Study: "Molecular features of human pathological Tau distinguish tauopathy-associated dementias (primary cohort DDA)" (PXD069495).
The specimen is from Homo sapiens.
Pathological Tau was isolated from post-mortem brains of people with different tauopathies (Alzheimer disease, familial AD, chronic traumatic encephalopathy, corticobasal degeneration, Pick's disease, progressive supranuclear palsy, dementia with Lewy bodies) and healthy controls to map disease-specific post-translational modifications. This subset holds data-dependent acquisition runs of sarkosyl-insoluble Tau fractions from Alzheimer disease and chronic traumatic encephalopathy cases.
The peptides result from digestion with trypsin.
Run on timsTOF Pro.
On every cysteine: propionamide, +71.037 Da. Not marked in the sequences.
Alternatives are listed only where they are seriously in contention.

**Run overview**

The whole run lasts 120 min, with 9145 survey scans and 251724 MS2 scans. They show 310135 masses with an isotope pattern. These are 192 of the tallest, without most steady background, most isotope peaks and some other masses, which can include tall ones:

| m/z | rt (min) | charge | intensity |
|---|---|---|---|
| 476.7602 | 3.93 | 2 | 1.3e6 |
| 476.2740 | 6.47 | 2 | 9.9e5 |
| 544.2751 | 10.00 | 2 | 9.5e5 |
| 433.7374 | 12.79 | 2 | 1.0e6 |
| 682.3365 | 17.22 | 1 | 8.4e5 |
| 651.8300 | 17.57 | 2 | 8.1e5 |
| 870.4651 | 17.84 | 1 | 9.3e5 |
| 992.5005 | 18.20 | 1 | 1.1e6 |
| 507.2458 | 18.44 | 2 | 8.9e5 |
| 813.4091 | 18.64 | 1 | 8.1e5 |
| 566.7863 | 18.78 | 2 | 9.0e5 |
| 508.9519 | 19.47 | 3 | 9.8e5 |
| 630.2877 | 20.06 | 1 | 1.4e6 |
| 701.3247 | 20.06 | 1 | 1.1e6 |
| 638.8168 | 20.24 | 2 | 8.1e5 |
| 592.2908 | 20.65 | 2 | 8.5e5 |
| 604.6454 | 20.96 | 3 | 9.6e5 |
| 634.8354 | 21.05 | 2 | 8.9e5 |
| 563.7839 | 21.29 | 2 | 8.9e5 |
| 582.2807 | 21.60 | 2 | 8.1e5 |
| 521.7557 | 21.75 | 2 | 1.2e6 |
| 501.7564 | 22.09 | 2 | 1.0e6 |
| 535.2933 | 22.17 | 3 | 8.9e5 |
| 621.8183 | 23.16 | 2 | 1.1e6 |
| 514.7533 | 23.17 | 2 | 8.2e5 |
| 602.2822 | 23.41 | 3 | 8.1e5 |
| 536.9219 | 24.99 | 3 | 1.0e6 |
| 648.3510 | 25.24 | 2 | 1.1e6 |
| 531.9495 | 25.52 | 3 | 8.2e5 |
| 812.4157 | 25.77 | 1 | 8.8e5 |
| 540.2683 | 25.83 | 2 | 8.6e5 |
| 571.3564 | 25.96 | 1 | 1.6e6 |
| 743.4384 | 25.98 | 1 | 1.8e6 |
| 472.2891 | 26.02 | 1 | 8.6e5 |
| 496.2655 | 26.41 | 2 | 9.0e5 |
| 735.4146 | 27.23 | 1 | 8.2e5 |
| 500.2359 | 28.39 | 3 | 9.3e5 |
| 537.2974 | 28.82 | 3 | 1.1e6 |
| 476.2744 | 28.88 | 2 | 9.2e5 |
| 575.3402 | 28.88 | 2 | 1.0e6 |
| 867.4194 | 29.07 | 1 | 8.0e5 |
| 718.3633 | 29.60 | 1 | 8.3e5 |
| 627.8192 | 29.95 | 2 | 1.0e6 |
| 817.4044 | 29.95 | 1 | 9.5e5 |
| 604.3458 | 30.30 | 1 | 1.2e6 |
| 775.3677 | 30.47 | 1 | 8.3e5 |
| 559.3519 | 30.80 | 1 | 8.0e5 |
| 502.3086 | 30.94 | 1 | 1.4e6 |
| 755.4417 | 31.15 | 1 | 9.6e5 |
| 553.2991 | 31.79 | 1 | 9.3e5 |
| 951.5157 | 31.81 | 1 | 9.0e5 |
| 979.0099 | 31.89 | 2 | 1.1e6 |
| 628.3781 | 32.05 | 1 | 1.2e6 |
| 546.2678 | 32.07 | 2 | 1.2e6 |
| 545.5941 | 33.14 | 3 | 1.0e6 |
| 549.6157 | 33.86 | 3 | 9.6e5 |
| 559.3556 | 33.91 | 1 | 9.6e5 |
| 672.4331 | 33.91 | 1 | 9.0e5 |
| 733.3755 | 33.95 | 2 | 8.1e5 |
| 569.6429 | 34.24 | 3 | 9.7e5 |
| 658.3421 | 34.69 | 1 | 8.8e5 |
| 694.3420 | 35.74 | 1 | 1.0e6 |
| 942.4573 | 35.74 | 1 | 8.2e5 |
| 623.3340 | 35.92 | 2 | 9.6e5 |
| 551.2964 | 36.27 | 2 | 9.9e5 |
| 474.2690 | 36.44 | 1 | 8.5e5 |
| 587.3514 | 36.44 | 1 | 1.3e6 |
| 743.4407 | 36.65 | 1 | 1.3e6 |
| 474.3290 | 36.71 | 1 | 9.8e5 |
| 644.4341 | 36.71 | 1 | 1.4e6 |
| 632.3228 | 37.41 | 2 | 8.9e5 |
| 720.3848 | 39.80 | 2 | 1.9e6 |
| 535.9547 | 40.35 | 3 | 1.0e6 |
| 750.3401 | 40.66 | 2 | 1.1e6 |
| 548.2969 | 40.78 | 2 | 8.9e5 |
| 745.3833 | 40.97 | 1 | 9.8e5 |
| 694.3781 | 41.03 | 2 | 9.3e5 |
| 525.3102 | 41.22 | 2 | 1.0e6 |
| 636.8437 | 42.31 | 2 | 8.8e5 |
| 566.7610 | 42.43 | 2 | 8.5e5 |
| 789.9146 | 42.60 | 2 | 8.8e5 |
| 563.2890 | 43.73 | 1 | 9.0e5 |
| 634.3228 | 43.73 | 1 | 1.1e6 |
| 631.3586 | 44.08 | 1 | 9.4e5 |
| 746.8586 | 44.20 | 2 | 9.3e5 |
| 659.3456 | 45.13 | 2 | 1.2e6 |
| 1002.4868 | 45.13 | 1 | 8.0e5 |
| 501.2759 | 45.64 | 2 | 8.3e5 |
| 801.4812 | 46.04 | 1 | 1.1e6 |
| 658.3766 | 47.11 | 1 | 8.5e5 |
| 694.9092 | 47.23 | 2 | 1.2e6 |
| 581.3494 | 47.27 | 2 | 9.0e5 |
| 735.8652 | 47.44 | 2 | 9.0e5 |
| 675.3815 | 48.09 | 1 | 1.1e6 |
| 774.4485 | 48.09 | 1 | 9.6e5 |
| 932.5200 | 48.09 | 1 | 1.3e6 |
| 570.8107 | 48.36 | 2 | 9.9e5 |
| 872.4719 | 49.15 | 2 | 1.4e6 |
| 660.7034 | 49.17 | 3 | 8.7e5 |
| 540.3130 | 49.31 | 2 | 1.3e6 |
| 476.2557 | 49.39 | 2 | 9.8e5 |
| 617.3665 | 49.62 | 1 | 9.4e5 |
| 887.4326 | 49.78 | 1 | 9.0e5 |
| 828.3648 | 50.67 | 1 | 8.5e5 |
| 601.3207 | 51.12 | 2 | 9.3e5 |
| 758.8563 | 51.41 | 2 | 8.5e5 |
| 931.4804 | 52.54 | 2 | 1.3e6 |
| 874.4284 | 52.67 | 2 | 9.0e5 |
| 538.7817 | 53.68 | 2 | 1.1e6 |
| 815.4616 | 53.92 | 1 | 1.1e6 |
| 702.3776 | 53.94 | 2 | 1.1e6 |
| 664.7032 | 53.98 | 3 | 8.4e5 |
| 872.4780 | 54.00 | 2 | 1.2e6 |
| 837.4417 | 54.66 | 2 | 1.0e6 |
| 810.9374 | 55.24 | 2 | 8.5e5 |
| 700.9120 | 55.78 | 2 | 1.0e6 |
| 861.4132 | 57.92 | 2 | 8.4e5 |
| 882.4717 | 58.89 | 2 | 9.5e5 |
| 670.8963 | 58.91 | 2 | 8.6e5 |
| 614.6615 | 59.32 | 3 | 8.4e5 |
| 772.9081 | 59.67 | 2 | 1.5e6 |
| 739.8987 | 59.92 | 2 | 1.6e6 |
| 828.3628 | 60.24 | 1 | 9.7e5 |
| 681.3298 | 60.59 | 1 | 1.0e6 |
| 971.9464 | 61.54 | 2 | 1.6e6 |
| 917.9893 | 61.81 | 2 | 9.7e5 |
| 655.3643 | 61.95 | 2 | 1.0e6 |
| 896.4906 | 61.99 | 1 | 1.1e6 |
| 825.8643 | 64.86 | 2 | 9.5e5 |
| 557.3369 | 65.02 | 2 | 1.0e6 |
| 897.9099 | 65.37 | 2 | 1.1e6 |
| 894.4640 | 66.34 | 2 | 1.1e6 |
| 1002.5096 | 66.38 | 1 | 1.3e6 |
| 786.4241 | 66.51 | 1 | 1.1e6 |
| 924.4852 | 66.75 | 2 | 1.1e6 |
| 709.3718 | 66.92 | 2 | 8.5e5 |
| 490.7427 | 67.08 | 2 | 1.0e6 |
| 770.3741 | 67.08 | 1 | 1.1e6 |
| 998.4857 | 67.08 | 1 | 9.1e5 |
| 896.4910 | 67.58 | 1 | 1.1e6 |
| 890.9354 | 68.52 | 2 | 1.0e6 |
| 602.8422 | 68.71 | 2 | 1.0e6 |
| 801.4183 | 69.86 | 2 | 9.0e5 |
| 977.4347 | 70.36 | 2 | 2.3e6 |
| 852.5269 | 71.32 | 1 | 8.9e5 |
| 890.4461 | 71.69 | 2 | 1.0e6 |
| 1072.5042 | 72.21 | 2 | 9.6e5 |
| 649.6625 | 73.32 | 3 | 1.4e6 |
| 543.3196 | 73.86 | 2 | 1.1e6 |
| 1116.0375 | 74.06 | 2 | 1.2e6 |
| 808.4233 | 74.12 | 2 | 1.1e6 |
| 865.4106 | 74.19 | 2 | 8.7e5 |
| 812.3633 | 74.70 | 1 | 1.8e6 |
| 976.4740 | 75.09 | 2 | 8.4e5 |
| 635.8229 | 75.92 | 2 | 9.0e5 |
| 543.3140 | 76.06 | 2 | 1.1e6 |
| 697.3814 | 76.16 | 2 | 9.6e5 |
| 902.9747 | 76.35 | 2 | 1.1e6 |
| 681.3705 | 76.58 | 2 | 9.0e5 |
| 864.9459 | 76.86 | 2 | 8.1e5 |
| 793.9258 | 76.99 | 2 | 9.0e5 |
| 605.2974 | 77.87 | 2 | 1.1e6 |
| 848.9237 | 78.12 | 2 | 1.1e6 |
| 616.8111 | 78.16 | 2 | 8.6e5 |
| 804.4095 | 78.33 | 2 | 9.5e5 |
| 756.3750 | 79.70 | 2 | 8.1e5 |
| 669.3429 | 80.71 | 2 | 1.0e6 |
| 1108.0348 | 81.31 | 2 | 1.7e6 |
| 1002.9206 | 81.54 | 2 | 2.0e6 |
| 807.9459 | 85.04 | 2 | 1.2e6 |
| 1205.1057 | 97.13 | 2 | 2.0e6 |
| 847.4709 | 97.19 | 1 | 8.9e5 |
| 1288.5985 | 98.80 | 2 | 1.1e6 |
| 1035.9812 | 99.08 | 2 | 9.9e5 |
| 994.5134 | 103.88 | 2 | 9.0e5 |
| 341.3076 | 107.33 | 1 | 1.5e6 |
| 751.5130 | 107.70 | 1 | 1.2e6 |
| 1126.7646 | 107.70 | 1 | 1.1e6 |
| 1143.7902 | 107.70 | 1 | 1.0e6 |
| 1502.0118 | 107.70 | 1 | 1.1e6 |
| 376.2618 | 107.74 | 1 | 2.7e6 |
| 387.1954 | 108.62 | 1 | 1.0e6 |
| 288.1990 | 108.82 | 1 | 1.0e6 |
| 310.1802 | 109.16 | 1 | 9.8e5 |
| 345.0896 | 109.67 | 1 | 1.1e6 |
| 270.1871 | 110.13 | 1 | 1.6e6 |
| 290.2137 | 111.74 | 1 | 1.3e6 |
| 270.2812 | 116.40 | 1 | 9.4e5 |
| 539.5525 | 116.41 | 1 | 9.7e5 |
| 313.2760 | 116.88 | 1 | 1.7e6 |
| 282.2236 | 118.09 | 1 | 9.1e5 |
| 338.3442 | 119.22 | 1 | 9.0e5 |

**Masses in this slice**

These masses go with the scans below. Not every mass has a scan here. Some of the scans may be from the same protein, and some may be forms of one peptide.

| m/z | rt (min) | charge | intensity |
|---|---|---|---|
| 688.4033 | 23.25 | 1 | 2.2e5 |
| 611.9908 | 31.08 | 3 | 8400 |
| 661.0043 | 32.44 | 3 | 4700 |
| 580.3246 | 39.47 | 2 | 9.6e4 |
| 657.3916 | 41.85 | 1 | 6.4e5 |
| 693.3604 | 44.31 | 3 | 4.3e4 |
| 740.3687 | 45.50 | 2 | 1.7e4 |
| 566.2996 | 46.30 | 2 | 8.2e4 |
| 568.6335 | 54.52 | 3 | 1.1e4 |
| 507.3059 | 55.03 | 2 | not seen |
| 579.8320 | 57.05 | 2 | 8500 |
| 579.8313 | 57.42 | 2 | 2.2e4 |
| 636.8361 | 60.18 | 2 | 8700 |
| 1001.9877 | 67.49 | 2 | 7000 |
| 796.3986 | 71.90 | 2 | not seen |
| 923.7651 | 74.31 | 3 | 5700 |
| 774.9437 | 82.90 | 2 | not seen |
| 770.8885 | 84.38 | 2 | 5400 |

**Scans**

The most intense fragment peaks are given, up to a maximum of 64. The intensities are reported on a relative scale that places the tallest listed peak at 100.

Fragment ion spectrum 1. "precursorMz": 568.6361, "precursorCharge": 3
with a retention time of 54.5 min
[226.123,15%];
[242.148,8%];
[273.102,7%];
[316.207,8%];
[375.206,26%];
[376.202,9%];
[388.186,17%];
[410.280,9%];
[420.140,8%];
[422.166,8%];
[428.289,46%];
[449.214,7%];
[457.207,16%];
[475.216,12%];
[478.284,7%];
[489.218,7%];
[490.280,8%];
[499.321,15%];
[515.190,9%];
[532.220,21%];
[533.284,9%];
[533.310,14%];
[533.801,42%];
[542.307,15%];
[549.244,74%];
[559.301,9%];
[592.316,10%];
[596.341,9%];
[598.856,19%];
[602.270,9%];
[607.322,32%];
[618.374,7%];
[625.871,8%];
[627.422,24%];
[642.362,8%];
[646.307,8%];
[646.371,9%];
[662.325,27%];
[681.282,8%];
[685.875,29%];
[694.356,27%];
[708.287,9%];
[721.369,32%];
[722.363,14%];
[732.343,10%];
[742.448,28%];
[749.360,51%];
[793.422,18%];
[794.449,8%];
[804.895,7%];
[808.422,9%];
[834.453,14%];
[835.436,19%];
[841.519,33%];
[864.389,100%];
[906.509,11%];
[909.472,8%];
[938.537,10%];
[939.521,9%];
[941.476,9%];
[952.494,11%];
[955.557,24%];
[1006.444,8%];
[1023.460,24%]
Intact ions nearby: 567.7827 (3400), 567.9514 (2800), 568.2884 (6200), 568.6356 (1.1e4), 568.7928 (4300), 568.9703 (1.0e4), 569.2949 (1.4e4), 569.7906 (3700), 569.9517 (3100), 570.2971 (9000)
Explained peaks:
y4	428.289
y5	499.321
y6	627.422
y7	742.448
y8	841.519
y9	955.557
y9^2	478.284
y11^2	598.856
y12^2	685.875
y4-H2O	410.280
y9-NH3	938.537
y10-H2O^2	533.310
y10-NH3^2	533.801
QNVD internal	457.207
Leading candidate: EGFCLQNVDKAPLAK
Reliability: 99%

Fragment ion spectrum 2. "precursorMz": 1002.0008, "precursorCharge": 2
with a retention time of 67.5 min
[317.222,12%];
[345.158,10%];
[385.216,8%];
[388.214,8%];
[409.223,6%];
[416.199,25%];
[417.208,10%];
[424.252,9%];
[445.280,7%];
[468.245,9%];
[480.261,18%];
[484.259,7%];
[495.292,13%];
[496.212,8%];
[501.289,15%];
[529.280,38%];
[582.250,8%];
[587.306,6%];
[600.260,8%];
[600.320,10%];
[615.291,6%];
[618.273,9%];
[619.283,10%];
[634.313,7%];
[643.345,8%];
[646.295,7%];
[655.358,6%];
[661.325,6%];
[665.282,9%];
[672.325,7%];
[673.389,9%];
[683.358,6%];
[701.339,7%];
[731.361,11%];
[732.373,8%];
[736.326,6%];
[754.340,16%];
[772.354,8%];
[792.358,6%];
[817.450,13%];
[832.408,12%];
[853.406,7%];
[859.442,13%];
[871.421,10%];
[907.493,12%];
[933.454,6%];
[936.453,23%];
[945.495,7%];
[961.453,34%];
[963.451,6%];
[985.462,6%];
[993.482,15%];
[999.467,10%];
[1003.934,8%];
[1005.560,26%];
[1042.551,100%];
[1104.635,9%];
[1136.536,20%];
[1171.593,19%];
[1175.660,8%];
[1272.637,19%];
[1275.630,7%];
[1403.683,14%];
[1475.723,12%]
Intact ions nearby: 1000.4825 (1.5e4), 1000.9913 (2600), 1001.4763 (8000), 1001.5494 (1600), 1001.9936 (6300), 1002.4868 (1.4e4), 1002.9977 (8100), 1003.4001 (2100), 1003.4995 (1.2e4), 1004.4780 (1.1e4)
Explained peaks:
y3	317.222
y4	445.280
y6	673.389
y8	817.450
y10	945.495
y11	1042.551
y12	1171.593
y13	1272.637
y14	1403.683
b3	345.158
b4	416.199
b5	529.280
b6	600.320
b7	731.361
b8	832.408
b9	961.453
a5	501.289
a9	933.454
precursor-NH3^2	993.482
Leading candidate: CIGAIAMTEPGAGSDLQGIK
Reliability: 99%

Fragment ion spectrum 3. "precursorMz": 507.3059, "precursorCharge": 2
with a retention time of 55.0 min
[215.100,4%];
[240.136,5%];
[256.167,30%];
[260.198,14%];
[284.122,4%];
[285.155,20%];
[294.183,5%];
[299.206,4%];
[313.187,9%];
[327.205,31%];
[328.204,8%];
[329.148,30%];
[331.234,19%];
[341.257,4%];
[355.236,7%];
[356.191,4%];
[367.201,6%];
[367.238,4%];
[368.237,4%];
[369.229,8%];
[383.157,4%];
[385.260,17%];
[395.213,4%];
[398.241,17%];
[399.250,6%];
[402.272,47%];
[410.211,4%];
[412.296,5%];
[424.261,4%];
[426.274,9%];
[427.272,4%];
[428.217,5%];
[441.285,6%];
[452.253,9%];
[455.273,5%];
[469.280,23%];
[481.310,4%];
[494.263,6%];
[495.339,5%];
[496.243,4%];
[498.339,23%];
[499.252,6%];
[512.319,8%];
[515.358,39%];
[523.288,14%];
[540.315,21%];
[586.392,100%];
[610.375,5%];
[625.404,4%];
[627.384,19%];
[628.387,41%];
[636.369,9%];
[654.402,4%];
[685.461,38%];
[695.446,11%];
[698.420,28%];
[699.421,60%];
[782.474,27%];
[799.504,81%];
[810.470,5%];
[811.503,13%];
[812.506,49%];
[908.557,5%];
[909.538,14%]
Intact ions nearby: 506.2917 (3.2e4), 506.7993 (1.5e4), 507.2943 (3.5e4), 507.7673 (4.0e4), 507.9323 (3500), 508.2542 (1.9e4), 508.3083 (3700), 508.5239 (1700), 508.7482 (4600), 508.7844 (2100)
Explained peaks:
y2	260.198
y3	331.234
y4	402.272
y5	515.358
y6	586.392
y7	685.461
y8	799.504
b2	215.100
b3	329.148
b4	428.217
b5	499.252
y8-NH3	782.474
AIA internal	256.167
NVA internal	285.155
VNV internal	313.187
AIAA internal	327.205
VAIA internal	355.236
NVAI internal	398.241
Leading candidate: DVNVAIAAIK
Reliability: 99%
Probable second peptide in the scan: AELAELPLR [z=2] - y4 498.339, y5 627.384, y6 698.420, y7 811.503

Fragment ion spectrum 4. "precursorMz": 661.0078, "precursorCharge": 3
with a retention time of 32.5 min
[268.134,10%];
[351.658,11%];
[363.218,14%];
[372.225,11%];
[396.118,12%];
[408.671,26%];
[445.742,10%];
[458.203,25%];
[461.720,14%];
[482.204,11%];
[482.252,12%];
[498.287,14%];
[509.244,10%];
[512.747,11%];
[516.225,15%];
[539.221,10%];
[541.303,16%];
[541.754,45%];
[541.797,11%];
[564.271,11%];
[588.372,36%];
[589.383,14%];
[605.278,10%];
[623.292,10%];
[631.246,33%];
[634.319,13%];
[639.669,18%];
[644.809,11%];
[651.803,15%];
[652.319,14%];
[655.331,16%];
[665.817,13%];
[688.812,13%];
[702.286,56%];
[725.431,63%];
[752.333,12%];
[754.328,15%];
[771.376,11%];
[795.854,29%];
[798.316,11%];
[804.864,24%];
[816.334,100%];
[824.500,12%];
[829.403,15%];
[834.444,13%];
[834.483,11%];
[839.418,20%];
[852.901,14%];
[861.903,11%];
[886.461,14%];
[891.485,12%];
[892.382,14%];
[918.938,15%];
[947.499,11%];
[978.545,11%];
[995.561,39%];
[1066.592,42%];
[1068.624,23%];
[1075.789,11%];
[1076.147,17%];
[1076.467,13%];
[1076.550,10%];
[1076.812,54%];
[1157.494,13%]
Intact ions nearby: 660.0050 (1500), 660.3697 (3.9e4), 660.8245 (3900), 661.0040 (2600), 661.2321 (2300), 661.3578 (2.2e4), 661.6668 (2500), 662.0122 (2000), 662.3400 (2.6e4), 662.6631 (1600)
Explained peaks:
y6	588.372
y7	725.431
y7^2	363.218
y8	824.500
y10	995.561
y10^2	498.287
y11	1066.592
y17^2	839.418
b4	516.225
b5	631.246
b6	702.286
b7	816.334
b7^2	408.671
b8^2	458.203
b11	1157.494
b15^2	754.328
b16^2	804.864
y10-NH3	978.545
b7-CH4SO	752.333
b7-H2O	798.316
b13-NH3^2	688.812
b16-H2O^2	795.854
b17-NH3^2	852.901
precursor-CH4SO^3	639.669
precursor-NH3^3	655.331
Leading candidate: M[Oxidation]RPDDANVAGNVHGGTILK
Reliability: 95%

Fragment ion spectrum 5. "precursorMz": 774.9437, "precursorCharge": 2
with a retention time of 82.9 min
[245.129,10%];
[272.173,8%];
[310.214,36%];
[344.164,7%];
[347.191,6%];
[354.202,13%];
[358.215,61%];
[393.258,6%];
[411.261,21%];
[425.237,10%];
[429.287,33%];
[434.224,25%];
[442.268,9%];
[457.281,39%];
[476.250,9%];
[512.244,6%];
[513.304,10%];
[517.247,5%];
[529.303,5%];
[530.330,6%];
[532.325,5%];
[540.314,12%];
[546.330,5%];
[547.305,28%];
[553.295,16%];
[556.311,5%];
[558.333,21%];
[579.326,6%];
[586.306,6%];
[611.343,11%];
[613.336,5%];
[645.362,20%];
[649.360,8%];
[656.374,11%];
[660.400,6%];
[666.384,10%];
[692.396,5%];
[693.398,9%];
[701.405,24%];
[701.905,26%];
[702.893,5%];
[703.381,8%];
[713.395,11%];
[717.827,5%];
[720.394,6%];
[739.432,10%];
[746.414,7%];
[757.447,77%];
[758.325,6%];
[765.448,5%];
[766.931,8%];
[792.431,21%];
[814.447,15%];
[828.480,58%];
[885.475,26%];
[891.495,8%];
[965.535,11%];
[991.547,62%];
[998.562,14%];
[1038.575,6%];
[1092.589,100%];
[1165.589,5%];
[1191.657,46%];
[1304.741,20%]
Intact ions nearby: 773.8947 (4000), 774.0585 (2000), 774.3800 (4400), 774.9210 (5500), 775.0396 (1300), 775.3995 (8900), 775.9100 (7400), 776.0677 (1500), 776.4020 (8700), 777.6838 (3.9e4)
Explained peaks:
y3	347.191
y4	434.224
y5	547.305
y6	660.400
y7	757.447
y8	828.480
y9	991.547
y10	1092.589
y11	1191.657
y12	1304.741
y13^2	701.405
b2	245.129
b3	358.215
b4	457.281
b5	558.333
b7	792.431
y5-H2O	529.303
y7-H2O	739.432
y13-H2O^2	692.396
b5-H2O	540.314
b6-H2O	703.381
a4	429.287
PLV internal	310.214
PLVT internal	411.261
PIISAE internal	611.343
PLVTYA internal	645.362
y13^2 13C	701.905
Leading candidate: FPLVTYAPIISAEK
Reliability: 99%

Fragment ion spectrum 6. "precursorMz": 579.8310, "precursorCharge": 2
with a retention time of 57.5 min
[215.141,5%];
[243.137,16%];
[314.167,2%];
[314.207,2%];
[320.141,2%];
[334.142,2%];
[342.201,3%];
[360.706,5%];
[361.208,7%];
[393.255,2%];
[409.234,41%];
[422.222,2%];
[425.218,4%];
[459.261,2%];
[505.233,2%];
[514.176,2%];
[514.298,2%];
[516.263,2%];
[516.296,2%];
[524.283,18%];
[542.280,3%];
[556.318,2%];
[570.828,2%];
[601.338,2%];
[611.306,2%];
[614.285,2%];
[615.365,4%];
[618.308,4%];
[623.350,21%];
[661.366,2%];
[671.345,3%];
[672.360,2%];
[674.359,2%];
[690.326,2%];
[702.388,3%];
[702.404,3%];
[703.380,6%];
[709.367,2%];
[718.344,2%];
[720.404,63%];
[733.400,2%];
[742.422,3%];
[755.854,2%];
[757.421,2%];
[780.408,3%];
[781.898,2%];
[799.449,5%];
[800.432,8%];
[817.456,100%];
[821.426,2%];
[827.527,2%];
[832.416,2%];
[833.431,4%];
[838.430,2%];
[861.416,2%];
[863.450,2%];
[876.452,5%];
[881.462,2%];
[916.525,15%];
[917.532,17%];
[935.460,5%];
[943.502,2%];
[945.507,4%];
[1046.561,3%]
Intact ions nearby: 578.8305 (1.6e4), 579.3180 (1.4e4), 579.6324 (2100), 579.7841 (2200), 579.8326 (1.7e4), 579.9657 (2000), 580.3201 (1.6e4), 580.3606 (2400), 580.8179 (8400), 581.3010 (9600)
Explained peaks:
y3	425.218
y4	524.283
y5	623.350
y6	720.404
y6^2	360.706
y7	817.456
y7^2	409.234
y8	916.525
b2	243.137
b3	342.201
y6-H2O	702.388
y6-NH3	703.380
y7-H2O	799.449
y7-NH3	800.432
a2	215.141
a3	314.207
precursor-H2O^2	570.828
PVVY internal	459.261
y8 13C	917.532
Leading candidate: LEVPPVVYSR
Reliability: 99%

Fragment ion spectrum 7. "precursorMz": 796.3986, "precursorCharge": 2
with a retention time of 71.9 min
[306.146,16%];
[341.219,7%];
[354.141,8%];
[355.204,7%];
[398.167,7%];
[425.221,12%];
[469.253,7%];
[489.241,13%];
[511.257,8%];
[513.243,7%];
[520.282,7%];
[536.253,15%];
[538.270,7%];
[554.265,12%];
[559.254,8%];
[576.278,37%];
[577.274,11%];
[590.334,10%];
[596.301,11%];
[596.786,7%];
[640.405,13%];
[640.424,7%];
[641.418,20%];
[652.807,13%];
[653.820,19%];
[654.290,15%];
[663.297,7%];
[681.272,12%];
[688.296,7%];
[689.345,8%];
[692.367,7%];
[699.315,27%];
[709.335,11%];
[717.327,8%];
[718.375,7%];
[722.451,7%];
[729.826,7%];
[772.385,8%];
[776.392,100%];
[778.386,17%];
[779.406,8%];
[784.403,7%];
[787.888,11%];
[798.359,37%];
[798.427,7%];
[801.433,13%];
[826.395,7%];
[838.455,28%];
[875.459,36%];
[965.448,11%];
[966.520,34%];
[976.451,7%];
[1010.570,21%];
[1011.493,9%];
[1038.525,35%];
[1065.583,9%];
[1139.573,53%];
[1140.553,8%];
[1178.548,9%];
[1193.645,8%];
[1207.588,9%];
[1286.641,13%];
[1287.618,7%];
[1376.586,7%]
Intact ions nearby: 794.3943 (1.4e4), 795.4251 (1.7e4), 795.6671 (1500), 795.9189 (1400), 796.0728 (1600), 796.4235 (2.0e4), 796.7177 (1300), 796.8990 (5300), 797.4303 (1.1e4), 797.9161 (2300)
Explained peaks:
y4	489.241
y5	576.278
y7	776.392
y8	875.459
y9	1038.525
y10	1139.573
y11	1286.641
b3	306.146
b5	554.265
b6	717.327
y5-NH3	559.254
y9-NH3^2	511.257
b5-H2O	536.253
b6-H2O	699.315
precursor-NH3^2	787.888
Leading candidate: SAFFTYVSLSQEGR
Reliability: 99%

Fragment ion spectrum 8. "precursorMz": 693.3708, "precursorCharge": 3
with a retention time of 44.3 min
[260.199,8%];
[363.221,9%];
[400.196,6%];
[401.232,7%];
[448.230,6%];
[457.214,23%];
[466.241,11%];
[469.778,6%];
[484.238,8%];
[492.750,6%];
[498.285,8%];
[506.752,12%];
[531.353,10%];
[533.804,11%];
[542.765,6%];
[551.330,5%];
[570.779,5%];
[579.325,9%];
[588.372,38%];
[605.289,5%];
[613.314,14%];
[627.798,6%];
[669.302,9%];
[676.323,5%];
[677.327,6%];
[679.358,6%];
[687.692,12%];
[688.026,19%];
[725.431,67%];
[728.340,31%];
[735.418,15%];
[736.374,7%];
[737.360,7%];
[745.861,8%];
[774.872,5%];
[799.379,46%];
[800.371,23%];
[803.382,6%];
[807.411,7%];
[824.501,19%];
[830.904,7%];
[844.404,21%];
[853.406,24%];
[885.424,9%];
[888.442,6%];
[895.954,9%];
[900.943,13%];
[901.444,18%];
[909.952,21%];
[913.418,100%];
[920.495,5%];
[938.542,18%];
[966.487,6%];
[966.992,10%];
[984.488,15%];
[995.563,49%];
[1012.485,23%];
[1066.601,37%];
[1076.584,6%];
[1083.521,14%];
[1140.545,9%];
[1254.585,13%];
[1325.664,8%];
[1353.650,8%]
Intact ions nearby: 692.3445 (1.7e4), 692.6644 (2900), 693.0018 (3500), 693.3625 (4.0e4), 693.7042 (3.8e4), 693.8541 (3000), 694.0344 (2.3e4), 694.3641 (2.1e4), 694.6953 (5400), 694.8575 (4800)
Compared with scan 4, the neutral mass is about 97.09 Da heavier. Shared peaks include scan 4's y6, y7, y7^2, y8, y10 and y11. Shifted by that mass, divided by the ion's charge: that scan's b4 to 613.314 (b5 here), b5 to 728.340 (b6 here), b6 to 799.379 (b7 here), b7 to 913.418 (b8 here), b7^2 to 457.214 (b8^2 here).
Explained peaks:
y2	260.199
y5	531.353
y6	588.372
y7	725.431
y7^2	363.221
y8	824.501
y9	938.542
y9^2	469.778
y10	995.563
y11	1066.601
y11^2	533.804
b3	401.232
b4	498.285
b5	613.314
b6	728.340
b7	799.379
b7^2	400.196
b8	913.418
b8^2	457.214
b9	1012.485
b9^2	506.752
b10	1083.521
b11	1140.545
b11^2	570.779
b12	1254.585
b12^2	627.798
b13	1353.650
b13^2	677.327
b14^2	745.861
b17^2	853.406
b18^2	909.952
b19^2	966.487
b14-NH3^2	737.360
b17-H2O^2	844.404
b18-H2O^2	900.943
b18-NH3^2	901.444
a8	885.424
a9	984.488
a13	1325.664
precursor-NH3^3	687.692
precursor-NH3^3 13C	688.026
b19^2 13C	966.992
Leading candidate: IMRPDDANVAGNVHGGTILK
Reliability: 99%

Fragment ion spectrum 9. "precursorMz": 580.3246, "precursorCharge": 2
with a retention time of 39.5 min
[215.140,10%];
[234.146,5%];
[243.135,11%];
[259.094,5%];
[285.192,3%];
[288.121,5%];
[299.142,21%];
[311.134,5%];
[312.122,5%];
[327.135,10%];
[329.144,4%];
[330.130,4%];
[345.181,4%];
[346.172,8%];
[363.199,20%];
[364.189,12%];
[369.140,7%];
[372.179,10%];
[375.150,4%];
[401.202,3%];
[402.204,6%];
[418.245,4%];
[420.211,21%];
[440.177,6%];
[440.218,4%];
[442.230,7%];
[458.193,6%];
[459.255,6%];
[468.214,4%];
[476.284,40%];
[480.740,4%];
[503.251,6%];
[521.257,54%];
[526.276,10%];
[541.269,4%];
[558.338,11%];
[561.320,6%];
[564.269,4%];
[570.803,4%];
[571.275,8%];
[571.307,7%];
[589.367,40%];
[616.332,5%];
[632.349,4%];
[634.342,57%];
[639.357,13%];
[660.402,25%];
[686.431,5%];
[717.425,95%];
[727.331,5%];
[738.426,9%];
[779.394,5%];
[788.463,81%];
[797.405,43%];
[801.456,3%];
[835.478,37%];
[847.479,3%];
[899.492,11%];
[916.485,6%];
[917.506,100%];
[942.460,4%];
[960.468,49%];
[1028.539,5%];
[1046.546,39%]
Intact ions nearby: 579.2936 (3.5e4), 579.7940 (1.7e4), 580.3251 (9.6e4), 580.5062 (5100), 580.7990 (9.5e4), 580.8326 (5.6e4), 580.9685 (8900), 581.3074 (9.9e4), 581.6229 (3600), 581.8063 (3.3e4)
Explained peaks:
y3	363.199
y4	476.284
y5	589.367
y6	660.402
y7	717.425
y8	788.463
y9	917.506
y9^2	459.255
y10	1046.546
b2	243.135
b3	372.179
b6	571.275
y3-NH3	346.172
y9-H2O	899.492
y10-H2O	1028.539
a2	215.140
precursor-H2O^2	571.307
EE internal	259.094
EEA-H2O internal	312.122
EAGA internal	329.144
EEA internal	330.130
Leading candidate: IEEAGAIISTR
Reliability: 99%

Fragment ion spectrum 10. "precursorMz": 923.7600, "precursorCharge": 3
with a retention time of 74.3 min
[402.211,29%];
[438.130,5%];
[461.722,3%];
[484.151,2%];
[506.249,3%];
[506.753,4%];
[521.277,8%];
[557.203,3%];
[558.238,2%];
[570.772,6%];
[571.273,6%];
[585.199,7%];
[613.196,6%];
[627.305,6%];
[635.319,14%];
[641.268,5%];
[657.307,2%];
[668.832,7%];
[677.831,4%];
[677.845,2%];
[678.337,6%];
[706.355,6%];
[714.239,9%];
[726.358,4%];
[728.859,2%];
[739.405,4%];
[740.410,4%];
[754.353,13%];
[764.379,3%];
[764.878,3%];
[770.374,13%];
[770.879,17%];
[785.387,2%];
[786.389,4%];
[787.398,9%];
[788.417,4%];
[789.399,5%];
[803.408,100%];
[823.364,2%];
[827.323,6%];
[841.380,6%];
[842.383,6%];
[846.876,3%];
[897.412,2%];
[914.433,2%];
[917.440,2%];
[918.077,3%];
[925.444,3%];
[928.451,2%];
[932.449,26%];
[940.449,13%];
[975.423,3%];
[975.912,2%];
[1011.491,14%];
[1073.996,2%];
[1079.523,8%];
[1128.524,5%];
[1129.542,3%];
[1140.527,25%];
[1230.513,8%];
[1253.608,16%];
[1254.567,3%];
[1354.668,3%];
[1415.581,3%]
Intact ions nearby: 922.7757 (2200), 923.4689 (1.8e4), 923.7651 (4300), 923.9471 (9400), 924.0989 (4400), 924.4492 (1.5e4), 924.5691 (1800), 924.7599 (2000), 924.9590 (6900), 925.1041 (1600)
Explained peaks:
y6	706.355
y7	803.408
y7^2	402.211
y8	932.449
y9	1079.523
b8	928.451
b10	1128.524
y8-H2O	914.433
b17-NH3^2	975.423
PNSQM internal	558.238
PNSQMV internal	657.307
Leading candidate: AYHEQLSVAEITSSCFEPNSQMVK
Reliability: 90%

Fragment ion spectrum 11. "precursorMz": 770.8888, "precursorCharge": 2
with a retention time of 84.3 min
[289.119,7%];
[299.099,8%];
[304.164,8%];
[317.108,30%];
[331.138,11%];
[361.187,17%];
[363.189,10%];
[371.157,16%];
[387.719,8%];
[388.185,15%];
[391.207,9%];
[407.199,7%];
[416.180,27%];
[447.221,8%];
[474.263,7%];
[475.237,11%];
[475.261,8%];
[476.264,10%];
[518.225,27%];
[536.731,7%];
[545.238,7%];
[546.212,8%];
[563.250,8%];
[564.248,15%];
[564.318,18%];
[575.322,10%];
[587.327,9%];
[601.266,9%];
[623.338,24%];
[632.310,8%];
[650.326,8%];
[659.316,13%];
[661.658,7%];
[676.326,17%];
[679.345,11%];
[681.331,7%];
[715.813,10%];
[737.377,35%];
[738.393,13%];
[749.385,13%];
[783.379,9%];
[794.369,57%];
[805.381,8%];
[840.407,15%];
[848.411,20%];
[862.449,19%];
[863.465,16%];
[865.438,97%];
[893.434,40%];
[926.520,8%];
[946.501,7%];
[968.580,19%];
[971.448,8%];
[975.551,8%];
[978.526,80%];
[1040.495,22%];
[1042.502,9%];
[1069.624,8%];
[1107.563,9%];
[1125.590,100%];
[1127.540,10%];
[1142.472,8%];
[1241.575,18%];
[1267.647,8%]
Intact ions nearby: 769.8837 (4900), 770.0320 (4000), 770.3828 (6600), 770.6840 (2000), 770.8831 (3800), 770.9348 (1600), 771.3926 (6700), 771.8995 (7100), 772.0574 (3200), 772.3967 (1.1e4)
Explained peaks:
y3	363.189
y4	476.264
y5	623.338
y6	737.377
y7	865.438
y8	978.526
y9	1125.590
b3	317.108
b4	416.180
b5	563.250
b6	676.326
y7-NH3	848.411
y9-H2O	1107.563
b3-H2O	299.099
b5-H2O	545.238
b5-NH3	546.212
b6-NH3	659.316
a3	289.119
NVF internal	361.187
Leading candidate: DSNVFIQNFLESK
Reliability: 99%

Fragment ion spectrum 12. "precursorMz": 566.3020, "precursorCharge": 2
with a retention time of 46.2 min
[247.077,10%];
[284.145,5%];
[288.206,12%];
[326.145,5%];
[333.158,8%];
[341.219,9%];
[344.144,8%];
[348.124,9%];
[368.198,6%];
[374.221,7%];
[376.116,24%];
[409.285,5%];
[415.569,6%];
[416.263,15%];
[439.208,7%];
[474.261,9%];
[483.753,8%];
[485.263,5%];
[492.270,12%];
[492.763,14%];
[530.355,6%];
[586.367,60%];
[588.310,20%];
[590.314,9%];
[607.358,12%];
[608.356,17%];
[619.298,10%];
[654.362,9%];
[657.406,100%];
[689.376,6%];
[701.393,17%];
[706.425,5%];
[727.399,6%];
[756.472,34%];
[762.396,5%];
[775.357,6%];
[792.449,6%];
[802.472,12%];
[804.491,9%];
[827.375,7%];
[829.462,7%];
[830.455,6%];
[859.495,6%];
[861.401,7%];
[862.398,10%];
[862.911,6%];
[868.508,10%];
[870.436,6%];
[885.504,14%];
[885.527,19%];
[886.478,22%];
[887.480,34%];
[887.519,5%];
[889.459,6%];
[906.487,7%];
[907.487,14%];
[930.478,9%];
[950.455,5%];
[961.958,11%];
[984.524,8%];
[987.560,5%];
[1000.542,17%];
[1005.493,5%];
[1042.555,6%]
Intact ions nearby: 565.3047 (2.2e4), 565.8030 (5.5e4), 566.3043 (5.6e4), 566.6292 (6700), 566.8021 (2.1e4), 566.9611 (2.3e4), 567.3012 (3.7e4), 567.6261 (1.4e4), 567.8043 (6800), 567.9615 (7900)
Explained peaks:
y4	416.263
y6	586.367
y7	657.406
y8	756.472
y9	885.504
y10	1000.542
b2	247.077
b3	376.116
y10-NH3^2	492.270
a3	348.124
VAGI internal	341.219
DEV internal	344.144
Leading candidate: MDEVAGIVAAR
Reliability: 99%

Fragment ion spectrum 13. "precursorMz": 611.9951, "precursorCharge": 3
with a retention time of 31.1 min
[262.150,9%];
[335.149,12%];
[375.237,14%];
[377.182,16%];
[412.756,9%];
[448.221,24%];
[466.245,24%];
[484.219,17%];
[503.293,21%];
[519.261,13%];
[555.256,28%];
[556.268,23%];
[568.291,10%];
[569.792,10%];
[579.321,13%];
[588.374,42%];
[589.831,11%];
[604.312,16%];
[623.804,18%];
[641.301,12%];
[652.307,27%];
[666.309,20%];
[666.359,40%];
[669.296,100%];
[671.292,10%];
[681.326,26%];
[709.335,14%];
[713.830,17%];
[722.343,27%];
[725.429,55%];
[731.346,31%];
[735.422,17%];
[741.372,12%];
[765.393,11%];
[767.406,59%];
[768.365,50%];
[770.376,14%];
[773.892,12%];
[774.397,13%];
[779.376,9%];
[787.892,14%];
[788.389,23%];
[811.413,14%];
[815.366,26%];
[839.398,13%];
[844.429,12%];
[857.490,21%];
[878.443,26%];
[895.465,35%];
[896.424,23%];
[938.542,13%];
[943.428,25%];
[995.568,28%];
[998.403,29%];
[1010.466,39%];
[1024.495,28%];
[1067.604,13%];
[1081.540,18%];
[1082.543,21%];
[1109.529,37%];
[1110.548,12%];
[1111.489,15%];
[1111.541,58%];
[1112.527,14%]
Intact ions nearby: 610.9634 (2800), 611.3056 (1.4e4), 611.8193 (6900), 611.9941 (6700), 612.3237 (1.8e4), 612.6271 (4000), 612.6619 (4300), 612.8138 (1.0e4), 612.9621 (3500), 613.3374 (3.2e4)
Against scan 8, this peptide measures about 244.13 Da lighter. Shared peaks include scan 8's y6, y7, y9 and y10. Moved by the same mass, divided by the ion's charge: that scan's b6 to 484.219 (b4 here), b7 to 555.256 (b5 here), b8 to 669.296 (b6 here), b8^2 to 335.149 (b6^2 here), b9 to 768.365 (b7 here).
Explained peaks:
y6	588.374
y7	725.429
y8^2	412.756
y9	938.542
y10	995.568
b4	484.219
b5	555.256
b6	669.296
b6^2	335.149
b7	768.365
b8	839.398
b9	896.424
b10	1010.466
b11	1109.529
b12^2	623.804
b13^2	652.307
b15^2	731.346
b16^2	787.892
b17^2	844.429
b15-H2O^2	722.343
b16-NH3^2	779.376
a6	641.301
a8	811.413
a11	1081.540
b16^2 13C	788.389
a11 13C	1082.543
Leading candidate: RPDDANVAGNVHGGTILK
Reliability: 99%

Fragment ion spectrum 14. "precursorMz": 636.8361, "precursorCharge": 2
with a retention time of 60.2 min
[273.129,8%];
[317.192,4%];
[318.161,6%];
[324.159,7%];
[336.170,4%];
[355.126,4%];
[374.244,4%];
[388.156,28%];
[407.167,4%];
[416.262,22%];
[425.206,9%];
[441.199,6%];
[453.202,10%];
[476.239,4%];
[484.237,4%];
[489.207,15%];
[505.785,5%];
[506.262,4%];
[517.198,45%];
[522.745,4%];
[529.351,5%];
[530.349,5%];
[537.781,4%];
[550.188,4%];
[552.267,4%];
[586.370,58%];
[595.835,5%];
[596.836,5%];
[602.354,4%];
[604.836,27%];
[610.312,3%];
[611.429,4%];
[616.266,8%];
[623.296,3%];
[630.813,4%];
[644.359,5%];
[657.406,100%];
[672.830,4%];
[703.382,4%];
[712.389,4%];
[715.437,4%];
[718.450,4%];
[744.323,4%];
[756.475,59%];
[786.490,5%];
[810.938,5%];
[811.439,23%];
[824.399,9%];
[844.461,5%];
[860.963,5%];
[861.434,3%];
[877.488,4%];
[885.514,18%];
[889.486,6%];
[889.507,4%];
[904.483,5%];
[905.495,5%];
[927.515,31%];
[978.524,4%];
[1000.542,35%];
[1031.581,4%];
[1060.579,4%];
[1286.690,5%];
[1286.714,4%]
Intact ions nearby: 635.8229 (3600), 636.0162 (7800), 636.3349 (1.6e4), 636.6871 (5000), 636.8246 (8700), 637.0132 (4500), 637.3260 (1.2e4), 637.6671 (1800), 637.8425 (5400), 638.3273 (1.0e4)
Relative to scan 12, this peptide measures about 141.07 Da heavier. Recurring here: scan 12's y4, y6, y7, y8, y9 and y10.
Explained peaks:
y3	317.192
y4	416.262
y5	529.351
y6	586.370
y7	657.406
y8	756.475
y9	885.514
y10	1000.542
b2	273.129
b3	388.156
b4	517.198
b5	616.266
b7	744.323
Leading candidate: [Formyl]-LMDEVAGIVAAR
Reliability: 90%

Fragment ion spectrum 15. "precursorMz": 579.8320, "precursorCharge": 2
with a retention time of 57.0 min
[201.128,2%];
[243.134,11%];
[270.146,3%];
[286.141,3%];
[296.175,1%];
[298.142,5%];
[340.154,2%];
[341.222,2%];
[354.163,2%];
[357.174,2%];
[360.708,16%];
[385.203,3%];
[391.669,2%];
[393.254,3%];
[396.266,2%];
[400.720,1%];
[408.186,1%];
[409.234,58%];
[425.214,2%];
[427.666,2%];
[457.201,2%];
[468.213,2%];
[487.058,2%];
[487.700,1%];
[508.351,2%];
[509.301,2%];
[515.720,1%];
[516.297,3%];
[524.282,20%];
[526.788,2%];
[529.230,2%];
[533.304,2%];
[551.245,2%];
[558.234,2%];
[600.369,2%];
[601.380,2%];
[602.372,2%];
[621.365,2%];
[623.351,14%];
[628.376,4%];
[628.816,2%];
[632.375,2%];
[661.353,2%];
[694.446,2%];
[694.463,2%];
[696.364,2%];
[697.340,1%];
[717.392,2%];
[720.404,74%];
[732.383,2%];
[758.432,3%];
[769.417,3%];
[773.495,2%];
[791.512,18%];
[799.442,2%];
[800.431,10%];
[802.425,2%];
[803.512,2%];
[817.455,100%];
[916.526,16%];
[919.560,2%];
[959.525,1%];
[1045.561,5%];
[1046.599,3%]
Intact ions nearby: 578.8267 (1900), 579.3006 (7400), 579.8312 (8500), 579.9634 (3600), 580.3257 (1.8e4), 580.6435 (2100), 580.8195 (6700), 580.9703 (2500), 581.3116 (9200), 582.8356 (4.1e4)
Same precursor as scan 6 and at about the same time. Shared peaks include that scan's y3, y4, y5, y6, y6^2, y7, y7^2 and y8.
Explained peaks:
y3	425.214
y4	524.282
y5	623.351
y6	720.404
y6^2	360.708
y7	817.455
y7^2	409.234
y8	916.526
y9	1045.561
b2	243.134
y3-NH3	408.186
y7-H2O	799.442
y7-NH3	800.431
y7-NH3^2	400.720
Leading candidate: LEVPPVVYSR
Reliability: 99%

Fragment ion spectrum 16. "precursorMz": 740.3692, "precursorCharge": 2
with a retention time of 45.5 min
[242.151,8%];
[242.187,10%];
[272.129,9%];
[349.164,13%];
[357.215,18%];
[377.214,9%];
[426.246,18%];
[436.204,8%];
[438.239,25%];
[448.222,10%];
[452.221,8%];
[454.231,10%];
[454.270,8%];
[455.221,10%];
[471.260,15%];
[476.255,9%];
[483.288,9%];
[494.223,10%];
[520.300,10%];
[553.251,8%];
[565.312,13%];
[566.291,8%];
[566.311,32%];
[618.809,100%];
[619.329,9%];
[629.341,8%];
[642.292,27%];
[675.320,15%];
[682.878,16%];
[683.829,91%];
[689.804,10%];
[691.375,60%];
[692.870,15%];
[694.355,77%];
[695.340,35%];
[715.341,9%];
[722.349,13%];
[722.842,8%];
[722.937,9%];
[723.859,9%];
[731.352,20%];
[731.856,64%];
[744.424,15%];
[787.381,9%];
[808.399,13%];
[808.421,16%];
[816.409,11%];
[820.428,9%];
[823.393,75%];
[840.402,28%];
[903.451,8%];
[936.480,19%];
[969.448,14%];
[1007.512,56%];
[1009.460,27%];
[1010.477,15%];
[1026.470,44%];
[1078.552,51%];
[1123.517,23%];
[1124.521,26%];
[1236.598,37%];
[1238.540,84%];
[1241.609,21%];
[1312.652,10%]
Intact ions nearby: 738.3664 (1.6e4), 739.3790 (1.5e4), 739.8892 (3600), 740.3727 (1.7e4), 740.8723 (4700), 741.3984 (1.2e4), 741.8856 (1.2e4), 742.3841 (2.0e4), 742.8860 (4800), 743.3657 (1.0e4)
Explained peaks:
y2	349.164
y7	840.402
y8	969.448
y9	1026.470
y11	1236.598
y11^2	618.809
b4	454.270
b11^2	566.291
y9-NH3	1009.460
precursor-H2O^2	731.352
precursor-NH3^2	731.856
PLGEG internal	454.231
Leading candidate: DKPLGEGSFSICR
Reliability: 90%

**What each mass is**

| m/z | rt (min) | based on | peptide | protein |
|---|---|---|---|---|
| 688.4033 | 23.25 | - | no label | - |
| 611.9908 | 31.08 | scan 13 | RPDDANVAGNVHGGTILK | ACOT7 |
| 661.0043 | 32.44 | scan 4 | M[Oxidation]RPDDANVAGNVHGGTILK | ACOT7 |
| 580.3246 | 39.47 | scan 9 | IEEAGAIISTR | ACOT7 |
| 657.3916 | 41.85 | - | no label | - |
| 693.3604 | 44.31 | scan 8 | IMRPDDANVAGNVHGGTILK | ACOT7 |
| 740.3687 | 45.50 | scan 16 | DKPLGEGSFSICR | RPS6KA5 |
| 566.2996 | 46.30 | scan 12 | MDEVAGIVAAR | ACOT7 |
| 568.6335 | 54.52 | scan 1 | EGFCLQNVDKAPLAK | RPS6KA5 |
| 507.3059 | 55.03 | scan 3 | DVNVAIAAIK | TUBA8 |
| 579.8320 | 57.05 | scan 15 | LEVPPVVYSR | ACOT7 |
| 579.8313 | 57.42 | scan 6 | LEVPPVVYSR | ACOT7 |
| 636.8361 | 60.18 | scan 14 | [Formyl]-LMDEVAGIVAAR | ACOT7 |
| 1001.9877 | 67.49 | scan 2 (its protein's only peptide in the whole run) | CIGAIAMTEPGAGSDLQGIK | ACADL (rests on one peptide) |
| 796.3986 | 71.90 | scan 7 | SAFFTYVSLSQEGR | ACOT7 |
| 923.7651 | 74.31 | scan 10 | AYHEQLSVAEITSSCFEPNSQMVK | TUBA8 |
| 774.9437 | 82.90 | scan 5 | FPLVTYAPIISAEK | TUBA8 |
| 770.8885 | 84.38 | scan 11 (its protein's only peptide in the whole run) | DSNVFIQNFLESK | SLITRK4 (rests on one peptide) |

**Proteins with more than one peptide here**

- Scans 1 and 16: 2 peptides of Ribosomal protein S6 kinase alpha-5 (RPS6KA5, O75582). These scans cover residues 429-441 and 728-742 of its 802 residues.
- Scans 3, 5 and 10: 3 peptides of Tubulin alpha-8 chain (TUBA8, Q9NY65). These scans cover residues 267-304 and 327-336 of its 449 residues.
- Scans 4, 6, 7, 8, 9, 12, 13, 14 and 15: 8 peptides of Cytosolic acyl coenzyme A thioester hydrolase (ACOT7, O00154). These scans cover residues 59-78, 80-90, 174-183, 253-264 and 327-340 of its 380 residues.